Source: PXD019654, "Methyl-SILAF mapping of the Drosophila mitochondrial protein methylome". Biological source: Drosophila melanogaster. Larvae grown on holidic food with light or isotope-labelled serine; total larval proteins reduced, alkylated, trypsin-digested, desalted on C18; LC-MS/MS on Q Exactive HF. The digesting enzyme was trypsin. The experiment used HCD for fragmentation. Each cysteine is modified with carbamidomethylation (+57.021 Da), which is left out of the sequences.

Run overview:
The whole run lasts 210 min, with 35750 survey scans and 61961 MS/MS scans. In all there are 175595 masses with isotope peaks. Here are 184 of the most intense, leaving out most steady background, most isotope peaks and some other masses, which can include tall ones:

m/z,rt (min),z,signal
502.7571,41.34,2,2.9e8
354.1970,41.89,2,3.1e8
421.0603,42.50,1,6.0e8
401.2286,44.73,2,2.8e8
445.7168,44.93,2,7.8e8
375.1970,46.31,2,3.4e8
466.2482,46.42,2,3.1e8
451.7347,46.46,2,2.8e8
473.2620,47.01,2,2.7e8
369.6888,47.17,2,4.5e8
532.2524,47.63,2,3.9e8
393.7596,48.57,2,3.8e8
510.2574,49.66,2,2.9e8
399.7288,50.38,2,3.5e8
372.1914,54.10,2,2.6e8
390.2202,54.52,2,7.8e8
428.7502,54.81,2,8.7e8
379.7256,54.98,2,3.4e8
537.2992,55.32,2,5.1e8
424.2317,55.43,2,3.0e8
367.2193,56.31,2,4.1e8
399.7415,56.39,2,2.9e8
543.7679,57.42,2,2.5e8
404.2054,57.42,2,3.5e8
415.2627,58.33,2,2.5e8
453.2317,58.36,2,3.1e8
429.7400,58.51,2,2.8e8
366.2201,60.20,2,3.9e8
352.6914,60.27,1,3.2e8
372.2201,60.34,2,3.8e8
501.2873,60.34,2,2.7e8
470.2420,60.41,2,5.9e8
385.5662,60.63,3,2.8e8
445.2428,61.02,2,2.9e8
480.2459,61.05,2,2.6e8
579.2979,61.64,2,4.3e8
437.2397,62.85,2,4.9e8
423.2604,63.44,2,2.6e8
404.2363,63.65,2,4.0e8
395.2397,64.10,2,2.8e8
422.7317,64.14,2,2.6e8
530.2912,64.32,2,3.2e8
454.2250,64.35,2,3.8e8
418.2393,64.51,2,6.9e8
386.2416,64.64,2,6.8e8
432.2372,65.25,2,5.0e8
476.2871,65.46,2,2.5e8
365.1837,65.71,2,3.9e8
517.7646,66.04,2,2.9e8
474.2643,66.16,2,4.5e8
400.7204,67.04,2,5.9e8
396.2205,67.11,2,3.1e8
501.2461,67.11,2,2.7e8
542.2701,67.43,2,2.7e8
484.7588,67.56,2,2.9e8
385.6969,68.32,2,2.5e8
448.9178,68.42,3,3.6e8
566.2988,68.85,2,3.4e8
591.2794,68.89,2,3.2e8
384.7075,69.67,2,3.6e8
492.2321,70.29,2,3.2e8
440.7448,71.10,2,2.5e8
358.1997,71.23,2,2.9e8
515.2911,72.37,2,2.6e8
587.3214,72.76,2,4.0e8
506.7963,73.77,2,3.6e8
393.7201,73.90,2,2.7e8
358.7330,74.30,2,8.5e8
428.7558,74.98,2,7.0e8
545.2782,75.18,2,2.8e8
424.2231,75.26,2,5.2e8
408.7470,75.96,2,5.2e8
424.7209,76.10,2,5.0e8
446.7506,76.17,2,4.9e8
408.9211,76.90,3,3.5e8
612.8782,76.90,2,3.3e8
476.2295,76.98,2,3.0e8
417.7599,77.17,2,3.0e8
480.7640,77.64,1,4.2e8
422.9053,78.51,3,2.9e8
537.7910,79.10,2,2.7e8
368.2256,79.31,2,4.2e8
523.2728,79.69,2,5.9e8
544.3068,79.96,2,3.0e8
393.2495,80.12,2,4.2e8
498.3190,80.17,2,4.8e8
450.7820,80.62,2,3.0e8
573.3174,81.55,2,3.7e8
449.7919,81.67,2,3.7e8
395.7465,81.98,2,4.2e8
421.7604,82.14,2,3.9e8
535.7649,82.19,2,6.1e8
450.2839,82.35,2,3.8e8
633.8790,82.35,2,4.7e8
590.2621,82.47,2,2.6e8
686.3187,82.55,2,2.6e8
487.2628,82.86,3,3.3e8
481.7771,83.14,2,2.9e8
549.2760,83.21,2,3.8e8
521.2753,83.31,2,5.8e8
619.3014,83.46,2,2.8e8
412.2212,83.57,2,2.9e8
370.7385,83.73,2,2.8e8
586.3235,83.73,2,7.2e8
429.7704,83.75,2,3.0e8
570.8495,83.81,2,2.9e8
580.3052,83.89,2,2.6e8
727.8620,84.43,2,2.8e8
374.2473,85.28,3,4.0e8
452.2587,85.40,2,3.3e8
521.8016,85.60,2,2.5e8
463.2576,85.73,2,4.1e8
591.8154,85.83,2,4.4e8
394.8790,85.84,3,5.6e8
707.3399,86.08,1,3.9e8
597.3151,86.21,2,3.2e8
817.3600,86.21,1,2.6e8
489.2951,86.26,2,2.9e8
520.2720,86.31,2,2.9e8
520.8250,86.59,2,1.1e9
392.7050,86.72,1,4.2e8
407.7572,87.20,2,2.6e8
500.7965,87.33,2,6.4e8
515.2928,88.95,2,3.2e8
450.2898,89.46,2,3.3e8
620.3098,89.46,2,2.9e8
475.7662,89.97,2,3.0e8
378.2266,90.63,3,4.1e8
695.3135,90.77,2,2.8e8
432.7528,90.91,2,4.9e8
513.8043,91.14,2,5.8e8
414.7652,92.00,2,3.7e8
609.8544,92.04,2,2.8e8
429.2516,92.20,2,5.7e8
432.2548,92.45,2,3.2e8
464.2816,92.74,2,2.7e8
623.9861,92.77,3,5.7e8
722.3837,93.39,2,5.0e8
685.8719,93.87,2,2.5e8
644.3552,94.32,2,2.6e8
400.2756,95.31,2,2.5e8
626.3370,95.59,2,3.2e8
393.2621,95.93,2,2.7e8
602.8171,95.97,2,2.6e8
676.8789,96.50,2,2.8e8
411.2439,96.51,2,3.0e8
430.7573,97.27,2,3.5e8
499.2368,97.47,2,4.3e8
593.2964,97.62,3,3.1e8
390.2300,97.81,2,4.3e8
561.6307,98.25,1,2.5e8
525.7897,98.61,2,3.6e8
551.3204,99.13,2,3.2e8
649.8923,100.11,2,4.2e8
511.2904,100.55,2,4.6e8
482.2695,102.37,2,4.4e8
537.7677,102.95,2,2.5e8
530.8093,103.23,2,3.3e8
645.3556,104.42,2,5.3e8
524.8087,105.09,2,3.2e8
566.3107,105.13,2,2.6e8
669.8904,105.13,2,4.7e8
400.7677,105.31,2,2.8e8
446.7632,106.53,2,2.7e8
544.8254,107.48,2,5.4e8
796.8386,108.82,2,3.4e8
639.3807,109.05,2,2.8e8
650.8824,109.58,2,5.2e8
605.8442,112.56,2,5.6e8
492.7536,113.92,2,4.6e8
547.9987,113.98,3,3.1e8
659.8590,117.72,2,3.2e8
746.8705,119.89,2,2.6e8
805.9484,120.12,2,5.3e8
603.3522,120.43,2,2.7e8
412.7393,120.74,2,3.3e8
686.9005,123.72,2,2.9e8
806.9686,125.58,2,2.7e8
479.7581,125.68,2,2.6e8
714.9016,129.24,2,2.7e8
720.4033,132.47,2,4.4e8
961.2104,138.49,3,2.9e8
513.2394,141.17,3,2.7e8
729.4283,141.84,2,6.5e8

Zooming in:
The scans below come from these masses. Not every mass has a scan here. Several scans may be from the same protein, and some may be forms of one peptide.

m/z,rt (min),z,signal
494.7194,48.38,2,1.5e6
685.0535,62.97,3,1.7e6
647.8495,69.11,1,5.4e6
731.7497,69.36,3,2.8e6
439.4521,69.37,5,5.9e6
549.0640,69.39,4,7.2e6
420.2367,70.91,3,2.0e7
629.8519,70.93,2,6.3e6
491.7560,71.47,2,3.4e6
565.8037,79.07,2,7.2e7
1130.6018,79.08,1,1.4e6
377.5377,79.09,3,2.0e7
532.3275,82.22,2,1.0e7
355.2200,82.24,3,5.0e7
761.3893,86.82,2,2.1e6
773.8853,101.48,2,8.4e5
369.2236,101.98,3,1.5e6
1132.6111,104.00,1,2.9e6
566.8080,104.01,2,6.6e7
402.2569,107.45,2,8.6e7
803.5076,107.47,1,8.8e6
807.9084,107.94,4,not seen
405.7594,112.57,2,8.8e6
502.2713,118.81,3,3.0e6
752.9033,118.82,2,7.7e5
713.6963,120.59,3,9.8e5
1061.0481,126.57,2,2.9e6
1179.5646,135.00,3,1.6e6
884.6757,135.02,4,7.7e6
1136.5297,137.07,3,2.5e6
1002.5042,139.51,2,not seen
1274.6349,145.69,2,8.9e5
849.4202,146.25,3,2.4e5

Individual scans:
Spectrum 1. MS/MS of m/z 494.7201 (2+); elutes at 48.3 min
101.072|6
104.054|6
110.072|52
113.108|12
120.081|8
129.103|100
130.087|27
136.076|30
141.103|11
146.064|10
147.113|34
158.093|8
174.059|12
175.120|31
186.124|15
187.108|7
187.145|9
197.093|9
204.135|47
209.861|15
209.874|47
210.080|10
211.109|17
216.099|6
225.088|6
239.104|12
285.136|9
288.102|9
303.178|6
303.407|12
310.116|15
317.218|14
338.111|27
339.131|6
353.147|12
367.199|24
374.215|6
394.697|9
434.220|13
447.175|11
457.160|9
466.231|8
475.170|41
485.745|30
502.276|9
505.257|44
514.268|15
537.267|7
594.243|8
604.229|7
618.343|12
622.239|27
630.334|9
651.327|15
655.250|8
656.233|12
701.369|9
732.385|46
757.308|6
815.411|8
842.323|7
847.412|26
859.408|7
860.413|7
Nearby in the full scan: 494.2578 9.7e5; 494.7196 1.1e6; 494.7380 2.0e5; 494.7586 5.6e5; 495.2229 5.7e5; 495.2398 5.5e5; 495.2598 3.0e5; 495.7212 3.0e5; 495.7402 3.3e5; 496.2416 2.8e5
Peptide call: unidentified

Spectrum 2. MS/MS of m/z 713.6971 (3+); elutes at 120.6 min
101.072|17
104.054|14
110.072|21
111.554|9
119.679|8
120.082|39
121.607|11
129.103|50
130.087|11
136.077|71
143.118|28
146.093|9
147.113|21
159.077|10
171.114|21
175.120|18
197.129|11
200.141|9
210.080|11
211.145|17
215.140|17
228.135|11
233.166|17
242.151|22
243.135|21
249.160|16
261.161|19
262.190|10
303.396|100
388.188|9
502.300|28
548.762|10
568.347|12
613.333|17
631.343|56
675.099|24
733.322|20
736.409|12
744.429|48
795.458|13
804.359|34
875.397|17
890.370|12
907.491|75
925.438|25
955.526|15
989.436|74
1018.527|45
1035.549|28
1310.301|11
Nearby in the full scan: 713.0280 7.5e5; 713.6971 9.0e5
Peptide call: KGM(ox)ADVDAAGGIQYLENQLK with an M+2 precursor (99%)
Source protein: FI03684p (CG10512-RA, B5RIN9)
What each peak is: [(907.491, "y7"), (989.436, "b11"), (136.077, "Y immonium"), (631.343, "y5"), (129.103, "y1-H2O"), (744.429, "y6"), (1018.527, "y8-NH3"), (804.359, "b8"), (1035.549, "y8"), (143.118, "internal GI-CO"), (502.300, "y4"), (925.438, "b11-CH4SO"), (242.151, "internal IQ"), (147.113, "y1"), (171.114, "internal GI"), (243.135, "internal LE"), (733.322, "b7"), (101.072, "Q immonium"), (875.397, "b9"), (613.333, "y5-H2O"), (215.140, "internal LE-CO"), (104.054, "M immonium"), (228.135, "internal GGI"), (130.087, "y1-NH3")]

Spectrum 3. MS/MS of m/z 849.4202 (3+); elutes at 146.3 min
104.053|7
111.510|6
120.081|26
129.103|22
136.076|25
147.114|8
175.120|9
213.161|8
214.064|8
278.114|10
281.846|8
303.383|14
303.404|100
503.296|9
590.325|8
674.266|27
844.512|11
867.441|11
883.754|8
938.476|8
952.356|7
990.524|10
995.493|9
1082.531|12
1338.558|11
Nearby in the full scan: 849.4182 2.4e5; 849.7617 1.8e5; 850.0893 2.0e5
Peptide call: GYGLGAMVDILSGVMSGANYSTQVR (90%)
Source protein: FI03684p (CG10512-RA, B5RIN9)
What each peak is: [(136.076, "Y immonium"), (1082.531, "y10"), (867.441, "y7"), (278.114, "b3"), (995.493, "y9"), (503.296, "y4"), (175.120, "y1"), (590.325, "y5"), (938.476, "y8"), (104.053, "M immonium")]

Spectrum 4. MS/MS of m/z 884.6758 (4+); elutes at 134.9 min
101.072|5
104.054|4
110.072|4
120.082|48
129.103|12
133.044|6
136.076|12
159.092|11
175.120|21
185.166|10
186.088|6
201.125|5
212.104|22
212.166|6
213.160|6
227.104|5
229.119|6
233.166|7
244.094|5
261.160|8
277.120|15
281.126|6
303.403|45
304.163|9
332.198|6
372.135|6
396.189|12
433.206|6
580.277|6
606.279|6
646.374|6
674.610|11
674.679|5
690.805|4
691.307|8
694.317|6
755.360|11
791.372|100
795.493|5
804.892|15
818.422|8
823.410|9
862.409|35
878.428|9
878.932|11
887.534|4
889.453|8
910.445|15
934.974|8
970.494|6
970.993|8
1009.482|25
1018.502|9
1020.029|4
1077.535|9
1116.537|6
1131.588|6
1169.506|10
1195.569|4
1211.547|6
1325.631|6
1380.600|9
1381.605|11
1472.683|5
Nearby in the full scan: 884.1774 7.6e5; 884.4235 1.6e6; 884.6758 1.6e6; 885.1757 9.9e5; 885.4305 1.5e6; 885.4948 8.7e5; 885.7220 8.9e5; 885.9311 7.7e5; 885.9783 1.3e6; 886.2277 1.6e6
Peptide call: KWTHAGADSAADLGQVFIAVDPNCFAPNFEER with an M+2 precursor (98%)
Source protein: FI03684p (CG10512-RA, B5RIN9)
What each peak is: [(791.372, "y6"), (120.082, "F immonium"), (862.409, "y7"), (1009.482, "y8"), (212.104, "internal PN"), (175.120, "y1"), (277.120, "internal FE"), (804.892, "b16(2+)"), (396.189, "y6(2+)"), (1381.605, "y11 iso1"), (878.932, "b17(2+) iso1"), (159.092, "W immonium"), (755.360, "b15(2+)"), (1169.506, "y9"), (878.428, "b17(2+)"), (1077.535, "b21(2+)"), (304.163, "y2"), (1380.600, "y11"), (970.993, "b19(2+) iso1"), (261.160, "internal FI"), (691.307, "y11(2+) iso1"), (934.974, "b18(2+)"), (233.166, "internal FI-CO"), (372.135, "internal PNC"), (433.206, "y3"), (1211.547, "b12"), (970.494, "b19(2+)"), (229.119, "internal DL"), (580.277, "y4"), (186.088, "internal GQ"), (1325.631, "y24-NH3(2+)"), (332.198, "internal FIA"), (133.044, "C(cam) immonium"), (606.279, "b12(2+)"), (694.317, "y5"), (201.125, "internal DL-CO"), (101.072, "Q immonium"), (244.094, "internal GAD"), (110.072, "H immonium"), (1020.029, "b20(2+)"), (690.805, "y11(2+)")]

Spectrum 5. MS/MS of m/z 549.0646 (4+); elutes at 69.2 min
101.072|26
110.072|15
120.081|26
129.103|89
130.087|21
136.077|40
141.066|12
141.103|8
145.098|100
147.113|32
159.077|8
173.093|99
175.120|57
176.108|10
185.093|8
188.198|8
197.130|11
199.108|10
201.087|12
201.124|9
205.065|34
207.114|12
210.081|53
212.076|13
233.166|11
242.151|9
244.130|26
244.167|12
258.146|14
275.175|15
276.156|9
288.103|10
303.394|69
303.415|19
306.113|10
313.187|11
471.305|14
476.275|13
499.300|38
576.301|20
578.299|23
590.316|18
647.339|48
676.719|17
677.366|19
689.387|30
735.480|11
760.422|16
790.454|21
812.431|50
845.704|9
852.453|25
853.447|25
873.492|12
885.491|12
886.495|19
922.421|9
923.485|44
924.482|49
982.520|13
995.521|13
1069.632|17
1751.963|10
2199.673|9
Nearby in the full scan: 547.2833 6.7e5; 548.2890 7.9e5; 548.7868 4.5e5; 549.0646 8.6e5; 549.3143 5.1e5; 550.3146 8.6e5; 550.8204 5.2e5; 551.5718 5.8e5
Peptide call: LRGATPTDPSKPVLLAGDKEK (90%)
Source protein: FI03684p (CG10512-RA, B5RIN9)
What each peak is: [(129.103, "y1-H2O"), (812.431, "b8"), (647.339, "y6"), (499.300, "b5"), (147.113, "y1"), (130.087, "y1-NH3"), (576.301, "y5"), (886.495, "b18-H2O(2+)"), (1069.632, "y10"), (760.422, "y7"), (471.305, "a5"), (258.146, "y2-H2O"), (313.187, "internal PSK"), (276.156, "y2"), (242.151, "internal LAG")]

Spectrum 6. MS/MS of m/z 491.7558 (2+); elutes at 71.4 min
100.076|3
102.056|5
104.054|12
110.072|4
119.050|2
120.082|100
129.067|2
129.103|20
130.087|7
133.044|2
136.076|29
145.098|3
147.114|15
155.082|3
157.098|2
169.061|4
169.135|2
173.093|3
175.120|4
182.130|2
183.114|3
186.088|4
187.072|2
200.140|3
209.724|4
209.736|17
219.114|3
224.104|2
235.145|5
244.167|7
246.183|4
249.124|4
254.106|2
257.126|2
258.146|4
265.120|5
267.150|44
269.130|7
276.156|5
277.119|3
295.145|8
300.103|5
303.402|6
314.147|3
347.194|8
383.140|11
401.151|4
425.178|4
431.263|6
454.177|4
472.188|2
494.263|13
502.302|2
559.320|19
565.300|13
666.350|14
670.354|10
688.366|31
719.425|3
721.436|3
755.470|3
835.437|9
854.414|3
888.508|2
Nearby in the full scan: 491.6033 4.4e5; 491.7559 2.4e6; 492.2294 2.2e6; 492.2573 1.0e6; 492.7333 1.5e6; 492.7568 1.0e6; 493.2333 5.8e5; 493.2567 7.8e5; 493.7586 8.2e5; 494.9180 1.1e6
Peptide call: FFEGAGQVK (99%)
Source protein: a variant or close relative of adenylate kinase (Cmpk, Q8IGD0)
What each peak is: [(120.082, "F immonium"), (267.150, "a2"), (688.366, "y7"), (129.103, "y1-H2O"), (559.320, "y6"), (147.114, "y1"), (670.354, "y7-H2O"), (835.437, "y8"), (295.145, "b2"), (130.087, "y1-NH3"), (431.263, "y4"), (102.056, "E immonium"), (249.124, "internal FE-CO"), (186.088, "internal GQ"), (246.183, "y2"), (277.119, "internal FE"), (314.147, "internal GAGQ"), (257.126, "internal AGQ"), (502.302, "y5"), (129.067, "internal GA")]
Further peaks fit a co-eluting peptide: EGMTAFAEK, 2+, precursor 492.23. Ions: b2 187.072, y2 276.156, y3 347.194, y4 494.263, y5 565.300, y6 666.350, y8 854.414

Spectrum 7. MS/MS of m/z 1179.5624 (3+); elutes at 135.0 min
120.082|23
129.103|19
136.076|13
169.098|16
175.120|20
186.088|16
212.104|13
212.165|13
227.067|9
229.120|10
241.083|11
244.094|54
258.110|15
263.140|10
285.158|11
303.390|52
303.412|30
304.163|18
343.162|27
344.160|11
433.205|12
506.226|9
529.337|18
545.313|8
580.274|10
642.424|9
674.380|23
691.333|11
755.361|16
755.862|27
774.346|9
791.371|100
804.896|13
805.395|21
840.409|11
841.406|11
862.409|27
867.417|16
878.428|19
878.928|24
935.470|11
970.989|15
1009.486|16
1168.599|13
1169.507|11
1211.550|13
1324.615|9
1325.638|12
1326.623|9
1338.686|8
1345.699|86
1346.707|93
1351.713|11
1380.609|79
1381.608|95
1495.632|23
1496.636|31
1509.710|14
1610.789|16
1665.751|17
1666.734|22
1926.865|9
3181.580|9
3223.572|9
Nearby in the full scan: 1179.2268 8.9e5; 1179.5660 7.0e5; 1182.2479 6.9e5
Peptide call: KWTHAGADSAADLGQVFIAVDPNCFAPNFEER with an M+3 precursor (85%); or KWTHAGADSAADLGQVFIAVDPN(deam)CFAPNFEER with an M+2 precursor (10%); or KWTHAGADSAADLGQ(deam)VFIAVDPNCFAPNFEER with an M+2 precursor (5%)
The extra dalton could be deamidation or an isotope peak.
Source protein: FI03684p (CG10512-RA, B5RIN9)
What each peak is, assuming the first: [(791.371, "y6"), (1381.608, "y11 iso1"), (1380.609, "y11"), (244.094, "internal GAD"), (1496.636, "y12 iso1"), (755.862, "b15(2+) iso1"), (862.409, "y7"), (878.928, "b17(2+) iso1"), (120.082, "F immonium"), (1495.632, "y12"), (805.395, "b16(2+) iso1"), (175.120, "y1"), (878.428, "b17(2+)"), (304.163, "y2"), (1665.751, "y14"), (1009.486, "y8"), (755.361, "b15(2+)"), (867.417, "b8"), (258.110, "internal AAD"), (1509.710, "b15"), (1211.550, "b12"), (804.896, "b16(2+)"), (433.205, "y3"), (285.158, "internal GQV"), (691.333, "b14(2+)"), (1169.507, "y9"), (580.274, "y4"), (774.346, "y6-NH3")]

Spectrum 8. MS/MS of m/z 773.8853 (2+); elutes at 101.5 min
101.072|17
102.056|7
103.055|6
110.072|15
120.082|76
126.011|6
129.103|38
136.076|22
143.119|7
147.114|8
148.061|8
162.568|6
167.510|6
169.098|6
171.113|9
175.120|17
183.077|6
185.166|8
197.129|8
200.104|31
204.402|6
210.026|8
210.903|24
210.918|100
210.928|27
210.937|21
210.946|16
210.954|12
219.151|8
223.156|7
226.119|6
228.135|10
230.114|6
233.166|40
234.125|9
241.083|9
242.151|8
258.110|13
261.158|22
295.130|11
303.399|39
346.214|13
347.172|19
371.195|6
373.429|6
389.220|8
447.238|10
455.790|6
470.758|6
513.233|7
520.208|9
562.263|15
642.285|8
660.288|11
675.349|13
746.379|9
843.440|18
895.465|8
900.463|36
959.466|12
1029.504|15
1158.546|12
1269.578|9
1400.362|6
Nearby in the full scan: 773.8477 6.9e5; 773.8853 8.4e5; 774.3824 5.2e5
Peptide call: FIQEEGPALDWNK (99%)
Source protein: UTP--glucose-1-phosphate uridylyltransferase (Ugp, Q9VSW2)
What each peak is: [(120.082, "F immonium"), (233.166, "a2"), (129.103, "y1-H2O"), (900.463, "y8"), (261.158, "b2"), (843.440, "y7"), (101.072, "Q immonium"), (1029.504, "y9"), (562.263, "y4"), (675.349, "y5"), (1158.546, "y10"), (447.238, "y3"), (746.379, "y6"), (1269.578, "b11-NH3"), (389.220, "b3"), (147.114, "y1"), (102.056, "E immonium"), (226.119, "internal GPA"), (371.195, "internal IQE")]

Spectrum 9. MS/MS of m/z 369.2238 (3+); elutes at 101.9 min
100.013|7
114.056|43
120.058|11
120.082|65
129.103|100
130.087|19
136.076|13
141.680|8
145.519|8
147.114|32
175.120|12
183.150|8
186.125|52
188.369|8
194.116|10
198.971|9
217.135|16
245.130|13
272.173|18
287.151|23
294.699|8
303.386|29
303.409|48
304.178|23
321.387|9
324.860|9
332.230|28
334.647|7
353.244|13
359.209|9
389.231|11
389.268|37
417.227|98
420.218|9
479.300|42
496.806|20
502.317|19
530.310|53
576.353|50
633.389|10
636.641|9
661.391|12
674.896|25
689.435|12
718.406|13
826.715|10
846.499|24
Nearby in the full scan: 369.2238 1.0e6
Peptide call: (ac)-AFRIPFGKK (99%)
Source protein: GEO11443p1 (UQCR-6.4, Q500Y7)
What each peak is: [(129.103, "y1-H2O"), (417.227, "b3"), (120.082, "F immonium"), (530.310, "b4"), (186.125, "internal GK"), (576.353, "y5"), (114.056, "b1"), (479.300, "y4"), (147.114, "y1"), (332.230, "y3"), (304.178, "internal FR"), (496.806, "y8(2+)"), (502.317, "a4"), (130.087, "y1-NH3"), (217.135, "internal PF-CO"), (245.130, "internal PF"), (689.435, "y6"), (389.231, "a3")]

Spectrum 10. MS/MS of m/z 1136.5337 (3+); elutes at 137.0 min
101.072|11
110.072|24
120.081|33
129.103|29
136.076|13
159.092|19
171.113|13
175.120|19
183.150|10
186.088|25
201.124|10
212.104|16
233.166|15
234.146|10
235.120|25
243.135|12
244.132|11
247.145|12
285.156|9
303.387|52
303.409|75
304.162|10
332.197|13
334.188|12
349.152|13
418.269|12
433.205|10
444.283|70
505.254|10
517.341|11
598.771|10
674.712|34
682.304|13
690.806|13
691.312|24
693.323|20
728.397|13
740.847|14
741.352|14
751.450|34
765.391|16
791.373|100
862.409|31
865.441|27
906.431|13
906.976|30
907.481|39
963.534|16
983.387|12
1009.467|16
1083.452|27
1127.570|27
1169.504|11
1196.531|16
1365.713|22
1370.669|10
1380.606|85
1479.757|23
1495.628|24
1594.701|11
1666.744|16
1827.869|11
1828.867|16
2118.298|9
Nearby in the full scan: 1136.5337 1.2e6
Peptide call: WTHAGADSAADLGQVFIAVDPNCFAPNFEER with an M+2 precursor (90%)
Source protein: FI03684p (CG10512-RA, B5RIN9)
What each peak is: [(791.373, "y6"), (1380.606, "y11"), (120.081, "F immonium"), (862.409, "y7"), (1083.452, "b11"), (1495.628, "y12"), (110.072, "H immonium"), (691.312, "b14(2+)"), (159.092, "W immonium"), (175.120, "y1"), (1196.531, "b12"), (1009.467, "y8"), (741.352, "b15(2+) iso1"), (740.847, "b15(2+)"), (332.197, "internal FIA"), (690.806, "y11(2+)"), (682.304, "b14-H2O(2+)"), (1594.701, "y13"), (101.072, "Q immonium"), (1169.504, "y9"), (304.162, "y2"), (598.771, "b12(2+)"), (433.205, "y3"), (285.156, "internal GQV")]

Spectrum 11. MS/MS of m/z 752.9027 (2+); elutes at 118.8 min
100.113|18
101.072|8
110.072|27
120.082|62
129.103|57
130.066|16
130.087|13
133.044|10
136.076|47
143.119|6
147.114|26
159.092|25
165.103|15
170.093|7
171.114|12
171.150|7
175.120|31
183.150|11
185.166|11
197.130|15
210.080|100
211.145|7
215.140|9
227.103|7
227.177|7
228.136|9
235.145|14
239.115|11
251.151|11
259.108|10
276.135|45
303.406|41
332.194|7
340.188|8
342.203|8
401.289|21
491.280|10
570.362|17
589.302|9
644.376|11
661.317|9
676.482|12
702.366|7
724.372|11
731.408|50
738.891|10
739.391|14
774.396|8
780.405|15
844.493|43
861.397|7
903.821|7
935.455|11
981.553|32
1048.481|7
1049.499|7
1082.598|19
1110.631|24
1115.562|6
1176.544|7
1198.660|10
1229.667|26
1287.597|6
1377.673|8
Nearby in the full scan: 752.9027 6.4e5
Peptide call: FQFTHLSAGDLLR (99%)
Source protein: adenylate kinase (Cmpk, Q8IGD0)
What each peak is: [(120.082, "F immonium"), (731.408, "y7"), (276.135, "b2"), (844.493, "y8"), (981.553, "y9"), (175.120, "y1"), (110.072, "H immonium"), (1229.667, "y11"), (401.289, "y3"), (1082.598, "y10"), (644.376, "y6"), (259.108, "b2-NH3"), (491.280, "y9(2+)"), (661.317, "b5"), (101.072, "Q immonium"), (774.396, "b6"), (342.203, "internal DLL")]

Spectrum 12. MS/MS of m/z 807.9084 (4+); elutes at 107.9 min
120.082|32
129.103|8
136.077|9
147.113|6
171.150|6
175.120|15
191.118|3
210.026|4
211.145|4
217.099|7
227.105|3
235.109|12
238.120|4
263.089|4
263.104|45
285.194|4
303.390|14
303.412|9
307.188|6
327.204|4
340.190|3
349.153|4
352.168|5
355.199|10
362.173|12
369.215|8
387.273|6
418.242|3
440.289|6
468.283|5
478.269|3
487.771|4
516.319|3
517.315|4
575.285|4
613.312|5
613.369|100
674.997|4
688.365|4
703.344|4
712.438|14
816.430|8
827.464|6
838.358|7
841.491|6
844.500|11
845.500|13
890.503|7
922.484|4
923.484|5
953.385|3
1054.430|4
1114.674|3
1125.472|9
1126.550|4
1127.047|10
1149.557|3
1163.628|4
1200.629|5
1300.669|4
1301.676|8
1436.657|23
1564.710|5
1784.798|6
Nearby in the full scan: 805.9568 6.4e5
Peptide call: no confident match

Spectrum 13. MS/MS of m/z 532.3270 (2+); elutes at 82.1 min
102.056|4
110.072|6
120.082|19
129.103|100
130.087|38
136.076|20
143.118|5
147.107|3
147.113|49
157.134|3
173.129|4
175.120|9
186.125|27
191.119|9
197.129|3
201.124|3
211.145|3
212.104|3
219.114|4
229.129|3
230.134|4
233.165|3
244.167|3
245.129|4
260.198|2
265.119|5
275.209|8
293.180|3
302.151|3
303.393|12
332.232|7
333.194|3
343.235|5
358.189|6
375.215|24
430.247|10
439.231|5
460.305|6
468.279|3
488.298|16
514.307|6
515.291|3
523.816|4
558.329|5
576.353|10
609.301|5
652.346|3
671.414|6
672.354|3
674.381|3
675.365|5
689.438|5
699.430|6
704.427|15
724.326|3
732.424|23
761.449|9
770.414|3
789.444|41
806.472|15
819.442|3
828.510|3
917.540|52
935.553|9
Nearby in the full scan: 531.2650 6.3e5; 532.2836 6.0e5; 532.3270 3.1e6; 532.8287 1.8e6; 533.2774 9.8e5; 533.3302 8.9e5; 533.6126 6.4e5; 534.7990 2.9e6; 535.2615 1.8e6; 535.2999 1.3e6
Compared with scan 9, this peptide measures about 42.01 Da lighter. Recurring here: that scan's y1, y3, y5 and y6. Shifted by that mass: that scan's b3 to 375.215, b4 to 488.298.
Peptide call: AFRIPFGKK (99%)
Source protein: GEO11443p1 (UQCR-6.4, Q500Y7)
What each peak is: [(129.103, "y1-H2O"), (917.540, "b8"), (147.113, "y1"), (789.444, "b7"), (130.087, "y1-NH3"), (186.125, "internal GK"), (375.215, "b3"), (732.424, "b6"), (120.082, "F immonium"), (488.298, "b4"), (704.427, "a6"), (576.353, "y5"), (430.247, "internal PFGK"), (761.449, "a7"), (191.119, "a2"), (275.209, "y2"), (332.232, "y3"), (460.305, "a4"), (358.189, "b3-NH3"), (689.438, "y6"), (245.129, "internal PF"), (523.816, "precursor-NH3(2+)"), (219.114, "b2"), (293.180, "b5(2+)"), (302.151, "internal PFG"), (211.145, "internal IP"), (333.194, "internal FGK"), (828.510, "y7-NH3")]

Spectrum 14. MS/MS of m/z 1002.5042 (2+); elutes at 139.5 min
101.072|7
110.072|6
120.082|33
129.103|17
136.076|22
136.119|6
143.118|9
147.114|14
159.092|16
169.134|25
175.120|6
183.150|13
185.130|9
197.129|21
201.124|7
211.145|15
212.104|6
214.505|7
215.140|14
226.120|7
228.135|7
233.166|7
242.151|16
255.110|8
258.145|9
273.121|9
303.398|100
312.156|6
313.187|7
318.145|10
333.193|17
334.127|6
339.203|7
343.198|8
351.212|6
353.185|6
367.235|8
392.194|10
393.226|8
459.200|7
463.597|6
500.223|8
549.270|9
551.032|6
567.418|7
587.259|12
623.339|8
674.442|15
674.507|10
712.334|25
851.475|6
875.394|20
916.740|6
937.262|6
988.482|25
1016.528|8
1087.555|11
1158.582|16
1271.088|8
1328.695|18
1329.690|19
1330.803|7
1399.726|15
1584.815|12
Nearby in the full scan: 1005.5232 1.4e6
Peptide call: SGAGFGGAAGLAVLYYTDWK (99%)
Source protein: GEO11443p1 (UQCR-6.4, Q500Y7)
What each peak is: [(120.082, "F immonium"), (712.334, "y5"), (988.482, "y7"), (136.076, "Y immonium"), (875.394, "y6"), (1329.690, "y11 iso1"), (1328.695, "y11"), (129.103, "y1-H2O"), (333.193, "y2"), (159.092, "W immonium"), (242.151, "internal AGL"), (1158.582, "y9"), (1399.726, "y12"), (147.114, "y1"), (587.259, "b8-H2O"), (1584.815, "y15"), (1087.555, "y8"), (549.270, "y4"), (273.121, "b4"), (255.110, "b4-H2O"), (1016.528, "b13"), (459.200, "b6-H2O"), (313.187, "internal AAGL")]

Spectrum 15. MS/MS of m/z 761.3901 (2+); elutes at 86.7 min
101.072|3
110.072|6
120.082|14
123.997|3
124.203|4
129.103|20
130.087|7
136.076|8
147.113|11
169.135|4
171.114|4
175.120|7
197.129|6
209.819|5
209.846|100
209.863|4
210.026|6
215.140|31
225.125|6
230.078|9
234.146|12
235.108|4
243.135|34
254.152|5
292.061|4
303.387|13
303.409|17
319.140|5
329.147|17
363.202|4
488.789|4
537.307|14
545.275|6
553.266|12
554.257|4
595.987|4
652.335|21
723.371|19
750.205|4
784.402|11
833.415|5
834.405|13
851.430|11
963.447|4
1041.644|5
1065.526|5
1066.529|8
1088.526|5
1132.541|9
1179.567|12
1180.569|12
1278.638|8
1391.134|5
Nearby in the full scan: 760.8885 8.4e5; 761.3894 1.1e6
Peptide call: no confident match

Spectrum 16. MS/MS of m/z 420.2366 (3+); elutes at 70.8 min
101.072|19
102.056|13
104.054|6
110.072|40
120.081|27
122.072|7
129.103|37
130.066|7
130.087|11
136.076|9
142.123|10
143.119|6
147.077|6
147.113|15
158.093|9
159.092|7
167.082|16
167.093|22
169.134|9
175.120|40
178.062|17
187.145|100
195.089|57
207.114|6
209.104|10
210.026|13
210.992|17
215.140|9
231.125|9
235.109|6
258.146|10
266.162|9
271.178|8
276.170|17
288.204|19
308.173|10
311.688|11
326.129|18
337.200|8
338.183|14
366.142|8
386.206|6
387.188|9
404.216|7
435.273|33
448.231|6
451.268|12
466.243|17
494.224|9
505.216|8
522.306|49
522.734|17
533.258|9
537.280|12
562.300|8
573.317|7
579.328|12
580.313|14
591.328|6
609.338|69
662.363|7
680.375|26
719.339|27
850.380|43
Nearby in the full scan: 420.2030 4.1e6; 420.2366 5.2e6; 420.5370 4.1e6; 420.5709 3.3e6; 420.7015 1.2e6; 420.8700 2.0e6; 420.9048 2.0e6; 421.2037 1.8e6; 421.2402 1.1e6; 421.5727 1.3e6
Peptide call: KHAEIASSFIR (99%)
Source protein: GEO11443p1 (UQCR-6.4, Q500Y7)
What each peak is: [(609.338, "y5"), (522.306, "y4"), (110.072, "H immonium"), (175.120, "y1"), (435.273, "y3"), (120.081, "F immonium"), (680.375, "y6"), (288.204, "y2"), (466.243, "b4"), (102.056, "E immonium"), (579.328, "b5"), (308.173, "y8(3+)"), (266.162, "b2"), (158.093, "y1-NH3"), (337.200, "b3"), (271.178, "y2-NH3"), (562.300, "b5-NH3"), (662.363, "y6-H2O"), (591.328, "y5-H2O"), (448.231, "b4-H2O")]

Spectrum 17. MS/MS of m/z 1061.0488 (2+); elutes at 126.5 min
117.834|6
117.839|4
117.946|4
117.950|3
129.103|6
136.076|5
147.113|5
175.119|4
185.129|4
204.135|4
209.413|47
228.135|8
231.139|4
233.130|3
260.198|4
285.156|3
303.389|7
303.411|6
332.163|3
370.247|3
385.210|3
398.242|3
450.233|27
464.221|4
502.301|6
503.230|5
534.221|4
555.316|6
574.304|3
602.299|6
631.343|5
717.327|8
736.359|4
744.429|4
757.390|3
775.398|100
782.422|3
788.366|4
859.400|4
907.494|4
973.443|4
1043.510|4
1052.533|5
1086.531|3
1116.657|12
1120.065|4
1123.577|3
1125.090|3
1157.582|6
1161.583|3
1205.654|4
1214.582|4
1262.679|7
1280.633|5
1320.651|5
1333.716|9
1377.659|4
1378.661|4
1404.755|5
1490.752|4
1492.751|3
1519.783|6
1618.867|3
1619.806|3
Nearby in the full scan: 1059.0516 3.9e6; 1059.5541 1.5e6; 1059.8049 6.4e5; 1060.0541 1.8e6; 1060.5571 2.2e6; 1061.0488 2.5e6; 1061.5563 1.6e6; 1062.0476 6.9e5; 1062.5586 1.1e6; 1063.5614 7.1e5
Peptide call: KGMADVDAAGGIQYLENQLK (90%)
Source protein: FI03684p (CG10512-RA, B5RIN9)
What each peak is: [(1333.716, "y12"), (717.327, "b7"), (228.135, "internal GGI"), (1262.679, "y11"), (502.301, "y4"), (1519.783, "y14"), (129.103, "y1-H2O"), (602.299, "b6"), (1404.755, "y13"), (503.230, "b5"), (147.113, "y1"), (1052.533, "precursor-NH3(2+)"), (136.076, "Y immonium"), (631.343, "y5"), (907.494, "y7"), (1378.661, "b14 iso1"), (859.400, "b9"), (1490.752, "b15"), (788.366, "b8"), (1205.654, "y10"), (260.198, "y2"), (744.429, "y6"), (1214.582, "b13"), (1377.659, "b14"), (973.443, "b11"), (1086.531, "b12"), (574.304, "a6"), (370.247, "y3-H2O")]

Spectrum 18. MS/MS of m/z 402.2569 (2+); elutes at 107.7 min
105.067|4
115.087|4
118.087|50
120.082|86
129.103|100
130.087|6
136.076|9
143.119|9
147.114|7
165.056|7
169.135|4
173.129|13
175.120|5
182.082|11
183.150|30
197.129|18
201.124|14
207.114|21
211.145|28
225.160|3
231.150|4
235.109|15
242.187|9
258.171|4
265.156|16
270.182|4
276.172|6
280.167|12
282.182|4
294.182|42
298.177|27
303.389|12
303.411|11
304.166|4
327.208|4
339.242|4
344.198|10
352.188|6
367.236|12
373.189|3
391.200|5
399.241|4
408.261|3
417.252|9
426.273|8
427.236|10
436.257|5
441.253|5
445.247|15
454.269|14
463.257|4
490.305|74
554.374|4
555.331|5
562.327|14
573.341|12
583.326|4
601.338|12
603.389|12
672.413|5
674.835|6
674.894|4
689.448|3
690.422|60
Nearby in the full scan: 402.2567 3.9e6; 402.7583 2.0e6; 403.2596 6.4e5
Peptide call: IKPLSFV (85%); or ISIPVFK (10%)
The evidence is split between these peptides.
Source protein: FI03684p (CG10512-RA, B5RIN9)
What each peak is, assuming the first: [(120.082, "F immonium"), (690.422, "y6"), (118.087, "y1"), (298.177, "internal PLS"), (265.156, "y2"), (445.247, "internal PLSF"), (562.327, "y5"), (280.167, "internal PLS-H2O"), (242.187, "b2"), (426.273, "internal KPLS"), (352.188, "y3"), (672.413, "y6-H2O"), (270.182, "b5(2+)"), (339.242, "b3"), (225.160, "b2-NH3")]

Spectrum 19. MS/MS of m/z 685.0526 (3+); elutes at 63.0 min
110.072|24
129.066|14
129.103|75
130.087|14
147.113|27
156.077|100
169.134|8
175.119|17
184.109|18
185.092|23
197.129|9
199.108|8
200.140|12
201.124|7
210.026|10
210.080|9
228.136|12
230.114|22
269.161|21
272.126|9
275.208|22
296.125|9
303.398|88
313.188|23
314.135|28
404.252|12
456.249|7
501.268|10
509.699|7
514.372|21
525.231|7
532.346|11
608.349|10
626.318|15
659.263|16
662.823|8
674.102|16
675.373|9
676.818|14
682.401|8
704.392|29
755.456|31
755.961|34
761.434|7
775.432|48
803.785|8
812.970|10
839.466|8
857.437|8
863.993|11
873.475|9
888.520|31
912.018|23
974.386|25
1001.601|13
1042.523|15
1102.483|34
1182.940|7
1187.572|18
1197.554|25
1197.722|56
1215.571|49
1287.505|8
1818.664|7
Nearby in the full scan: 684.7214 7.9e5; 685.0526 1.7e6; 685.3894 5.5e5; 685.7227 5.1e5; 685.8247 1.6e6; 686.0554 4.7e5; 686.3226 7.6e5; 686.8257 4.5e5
Peptide call: GATPTDPSKPVLLAGDKEKK with an M+1 precursor (99%)
Source protein: FI03684p (CG10512-RA, B5RIN9)
What each peak is: [(129.103, "y1-H2O"), (1197.722, "y11"), (775.432, "y7"), (755.961, "y14(2+) iso1"), (888.520, "y8"), (755.456, "y14(2+)"), (704.392, "y6"), (314.135, "internal PTD"), (147.113, "y1"), (313.188, "internal PSK"), (912.018, "y17(2+)"), (230.114, "b3"), (275.208, "y2"), (626.318, "internal PTDPSK"), (130.087, "y1-NH3"), (129.066, "b2"), (1001.601, "y9"), (404.252, "y3"), (532.346, "y4"), (608.349, "y17(3+)"), (501.268, "internal DKEK"), (812.970, "y15(2+)"), (296.125, "internal PTD-H2O"), (525.231, "b6-H2O")]

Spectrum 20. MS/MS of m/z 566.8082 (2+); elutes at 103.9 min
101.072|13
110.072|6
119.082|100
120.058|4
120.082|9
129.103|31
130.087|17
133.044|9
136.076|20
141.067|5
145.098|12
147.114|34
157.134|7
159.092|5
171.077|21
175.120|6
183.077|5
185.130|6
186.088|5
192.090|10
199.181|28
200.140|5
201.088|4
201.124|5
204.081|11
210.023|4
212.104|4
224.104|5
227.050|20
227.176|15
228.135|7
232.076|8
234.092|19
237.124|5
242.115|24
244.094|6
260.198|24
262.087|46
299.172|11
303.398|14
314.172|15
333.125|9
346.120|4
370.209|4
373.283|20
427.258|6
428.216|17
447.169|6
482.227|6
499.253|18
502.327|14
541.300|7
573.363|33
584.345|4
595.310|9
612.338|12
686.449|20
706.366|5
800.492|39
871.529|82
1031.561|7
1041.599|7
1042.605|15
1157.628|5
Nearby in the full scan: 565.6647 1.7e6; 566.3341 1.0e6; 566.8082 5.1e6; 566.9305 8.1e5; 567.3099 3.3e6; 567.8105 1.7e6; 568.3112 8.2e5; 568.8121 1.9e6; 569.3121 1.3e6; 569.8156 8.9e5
Peptide call: TCANLAEILK (99%)
Source protein: FI03684p (CG10512-RA, B5RIN9)
What each peak is: [(871.529, "y8"), (262.087, "b2"), (800.492, "y7"), (147.114, "y1"), (573.363, "y5"), (129.103, "y1-H2O"), (260.198, "y2"), (686.449, "y6"), (373.283, "y3"), (234.092, "a2"), (130.087, "y1-NH3"), (428.216, "internal NLAE"), (314.172, "internal LAE"), (502.327, "y4"), (299.172, "internal ANL"), (133.044, "C(cam) immonium"), (333.125, "b3"), (1031.561, "y9"), (427.258, "internal LAEI"), (447.169, "b4"), (346.120, "internal CAN"), (370.209, "internal ANLA")]

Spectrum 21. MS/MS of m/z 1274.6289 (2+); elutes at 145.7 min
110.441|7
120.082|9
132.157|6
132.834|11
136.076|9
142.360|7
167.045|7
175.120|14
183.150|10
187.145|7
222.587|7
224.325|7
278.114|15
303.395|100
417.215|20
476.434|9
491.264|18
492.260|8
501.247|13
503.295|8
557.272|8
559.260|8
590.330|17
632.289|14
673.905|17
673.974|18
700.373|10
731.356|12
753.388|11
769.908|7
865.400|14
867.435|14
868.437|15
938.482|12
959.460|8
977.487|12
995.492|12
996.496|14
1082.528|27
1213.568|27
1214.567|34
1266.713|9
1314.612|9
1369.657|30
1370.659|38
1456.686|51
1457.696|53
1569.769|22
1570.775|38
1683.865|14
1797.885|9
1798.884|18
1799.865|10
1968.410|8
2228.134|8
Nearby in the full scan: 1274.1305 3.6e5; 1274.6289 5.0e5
Peptide call: GYGLGAMVDILSGVMSGANYSTQVR with an M+2 precursor (99%)
Source protein: FI03684p (CG10512-RA, B5RIN9)
What each peak is: [(1457.696, "y14 iso1"), (1456.686, "y14"), (1370.659, "y13 iso1"), (1570.775, "y15 iso1"), (1214.567, "y11 iso1"), (1369.657, "y13"), (1082.528, "y10"), (1213.568, "y11"), (1569.769, "y15"), (1798.884, "y17 iso1"), (590.330, "y5"), (868.437, "y7 iso1"), (278.114, "b3"), (175.120, "y1"), (632.289, "b7-H2O"), (867.435, "y7"), (996.496, "y9 iso1"), (501.247, "b6-H2O"), (938.482, "y8"), (731.356, "b8-H2O"), (977.487, "b10"), (995.492, "y9"), (753.388, "y6"), (136.076, "Y immonium"), (1797.885, "y17"), (503.295, "y4"), (959.460, "b10-H2O")]

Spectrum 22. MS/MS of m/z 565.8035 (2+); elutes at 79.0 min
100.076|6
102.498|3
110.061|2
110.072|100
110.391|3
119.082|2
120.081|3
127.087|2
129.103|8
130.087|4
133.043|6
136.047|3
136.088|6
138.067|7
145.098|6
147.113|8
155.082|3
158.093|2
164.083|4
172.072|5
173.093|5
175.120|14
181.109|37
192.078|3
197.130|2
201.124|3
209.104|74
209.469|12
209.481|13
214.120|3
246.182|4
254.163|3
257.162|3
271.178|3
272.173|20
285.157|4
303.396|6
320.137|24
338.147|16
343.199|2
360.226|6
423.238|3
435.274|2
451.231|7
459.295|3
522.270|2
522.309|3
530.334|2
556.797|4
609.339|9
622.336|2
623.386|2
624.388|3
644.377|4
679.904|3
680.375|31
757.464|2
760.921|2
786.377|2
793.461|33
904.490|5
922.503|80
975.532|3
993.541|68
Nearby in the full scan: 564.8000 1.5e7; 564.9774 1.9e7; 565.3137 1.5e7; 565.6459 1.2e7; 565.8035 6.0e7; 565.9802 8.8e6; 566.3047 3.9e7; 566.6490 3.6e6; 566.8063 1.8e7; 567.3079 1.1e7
Compared with scan 16, the neutral mass is about 128.10 Da lighter. The peaks in common include that scan's y1, y3, y4, y5 and y6. Shifted by that mass: scan 16's b3 to 209.104 (b2 here), b4 to 338.147 (b3 here), b5 to 451.231 (b4 here).
Peptide call: HAEIASSFIR (99%)
Source protein: GEO11443p1 (UQCR-6.4, Q500Y7)
What each peak is: [(110.072, "H immonium"), (922.503, "y8"), (209.104, "b2"), (993.541, "y9"), (181.109, "a2"), (793.461, "y7"), (680.375, "y6"), (320.137, "b3-H2O"), (338.147, "b3"), (175.120, "y1"), (609.339, "y5"), (451.231, "b4"), (904.490, "y8-H2O"), (556.797, "precursor-H2O(2+)"), (522.309, "y4"), (423.238, "a4"), (271.178, "y2-NH3"), (120.081, "F immonium"), (975.532, "y9-H2O"), (522.270, "b5"), (435.274, "y3"), (158.093, "y1-NH3")]

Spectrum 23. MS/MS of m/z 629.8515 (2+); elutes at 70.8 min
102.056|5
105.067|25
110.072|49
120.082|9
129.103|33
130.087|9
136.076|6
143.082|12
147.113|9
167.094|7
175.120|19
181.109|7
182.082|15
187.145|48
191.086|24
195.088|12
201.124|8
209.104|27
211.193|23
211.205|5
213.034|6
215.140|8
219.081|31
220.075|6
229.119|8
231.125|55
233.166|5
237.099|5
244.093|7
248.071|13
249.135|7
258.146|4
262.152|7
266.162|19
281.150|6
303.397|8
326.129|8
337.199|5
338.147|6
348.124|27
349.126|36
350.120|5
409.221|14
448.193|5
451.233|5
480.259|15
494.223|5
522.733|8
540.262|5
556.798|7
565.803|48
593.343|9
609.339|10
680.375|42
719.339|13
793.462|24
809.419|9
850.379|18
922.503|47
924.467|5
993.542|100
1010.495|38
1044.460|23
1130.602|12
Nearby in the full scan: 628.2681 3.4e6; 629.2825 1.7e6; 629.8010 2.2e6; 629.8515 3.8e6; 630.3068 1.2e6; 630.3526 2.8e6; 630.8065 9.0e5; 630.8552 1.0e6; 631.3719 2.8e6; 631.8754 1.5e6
The same neutral mass as scan 16, in a different charge state and at about the same time. Recurring here: that scan's b2, b3, y1, y5 and y6.
Peptide call: KHAEIASSFIR (99%)
Source protein: GEO11443p1 (UQCR-6.4, Q500Y7)
What each peak is: [(993.542, "y9"), (110.072, "H immonium"), (565.803, "y10(2+)"), (922.503, "y8"), (680.375, "y6"), (793.462, "y7"), (175.120, "y1"), (266.162, "b2"), (1130.602, "y10"), (609.339, "y5"), (120.082, "F immonium"), (556.798, "y10-H2O(2+)"), (249.135, "b2-NH3"), (338.147, "internal HAE"), (337.199, "b3"), (102.056, "E immonium"), (451.233, "internal HAEI")]
Further peaks fit a co-eluting peptide: SCSNESLAFSR, 2+, precursor 629.28. Ions: b2 248.071, y2 262.152, y3 409.221, y4 480.259, y5 593.343, y7 809.419, y9 1010.495

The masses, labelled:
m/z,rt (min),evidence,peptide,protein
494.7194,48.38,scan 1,unknown,-
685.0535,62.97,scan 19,GATPTDPSKPVLLAGDKEKK with an M+1 precursor,FI03684p (B5RIN9)
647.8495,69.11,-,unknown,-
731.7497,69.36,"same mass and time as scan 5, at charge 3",LRGATPTDPSKPVLLAGDKEK,FI03684p (B5RIN9)
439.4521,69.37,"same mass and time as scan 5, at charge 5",LRGATPTDPSKPVLLAGDKEK,FI03684p (B5RIN9)
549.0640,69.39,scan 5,LRGATPTDPSKPVLLAGDKEK,FI03684p (B5RIN9)
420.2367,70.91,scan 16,KHAEIASSFIR,UQCR-6.4
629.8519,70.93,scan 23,KHAEIASSFIR,UQCR-6.4
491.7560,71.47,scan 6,FFEGAGQVK,a variant or close relative of Cmpk
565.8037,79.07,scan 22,HAEIASSFIR,UQCR-6.4
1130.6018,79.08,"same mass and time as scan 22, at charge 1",HAEIASSFIR,UQCR-6.4
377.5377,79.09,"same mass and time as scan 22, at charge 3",HAEIASSFIR,UQCR-6.4
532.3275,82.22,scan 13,AFRIPFGKK,UQCR-6.4
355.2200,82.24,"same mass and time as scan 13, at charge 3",AFRIPFGKK,UQCR-6.4
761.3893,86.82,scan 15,unknown,-
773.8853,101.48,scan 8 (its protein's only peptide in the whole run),FIQEEGPALDWNK,Ugp (rests on one peptide)
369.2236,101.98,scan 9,(ac)-AFRIPFGKK,UQCR-6.4
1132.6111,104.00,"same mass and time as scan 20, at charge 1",TCANLAEILK,FI03684p (B5RIN9)
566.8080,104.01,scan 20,TCANLAEILK,FI03684p (B5RIN9)
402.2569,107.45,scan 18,IKPLSFV,FI03684p (B5RIN9)
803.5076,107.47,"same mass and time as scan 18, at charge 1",IKPLSFV,FI03684p (B5RIN9)
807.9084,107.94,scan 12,unknown,-
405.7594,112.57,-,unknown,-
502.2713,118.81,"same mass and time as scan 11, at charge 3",FQFTHLSAGDLLR,Cmpk
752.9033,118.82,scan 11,FQFTHLSAGDLLR,Cmpk
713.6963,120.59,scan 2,KGM(ox)ADVDAAGGIQYLENQLK with an M+2 precursor,FI03684p (B5RIN9)
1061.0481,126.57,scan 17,KGMADVDAAGGIQYLENQLK,FI03684p (B5RIN9)
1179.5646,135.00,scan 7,KWTHAGADSAADLGQVFIAVDPNCFAPNFEER with an M+3 precursor,FI03684p (B5RIN9)
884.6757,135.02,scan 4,KWTHAGADSAADLGQVFIAVDPNCFAPNFEER with an M+2 precursor,FI03684p (B5RIN9)
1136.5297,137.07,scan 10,WTHAGADSAADLGQVFIAVDPNCFAPNFEER with an M+2 precursor,FI03684p (B5RIN9)
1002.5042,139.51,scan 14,SGAGFGGAAGLAVLYYTDWK,UQCR-6.4
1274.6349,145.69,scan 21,GYGLGAMVDILSGVMSGANYSTQVR with an M+2 precursor,FI03684p (B5RIN9)
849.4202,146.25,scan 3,GYGLGAMVDILSGVMSGANYSTQVR,FI03684p (B5RIN9)

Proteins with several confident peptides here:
- Scans 2, 3, 4, 5, 7, 10, 17, 18, 19, 20 and 21: 8 peptides of FI03684p (CG10512-RA, B5RIN9). These scans cover residues 382-438 and 446-503 of its 503 residues.
- Scans 6 and 11: 2 peptides of adenylate kinase (Cmpk, Q8IGD0) or of its close relatives.
- Scans 9, 13, 14, 16, 22 and 23: 4 peptides of GEO11443p1 (UQCR-6.4, Q500Y7). These scans cover residues 2-40 of its 57 residues.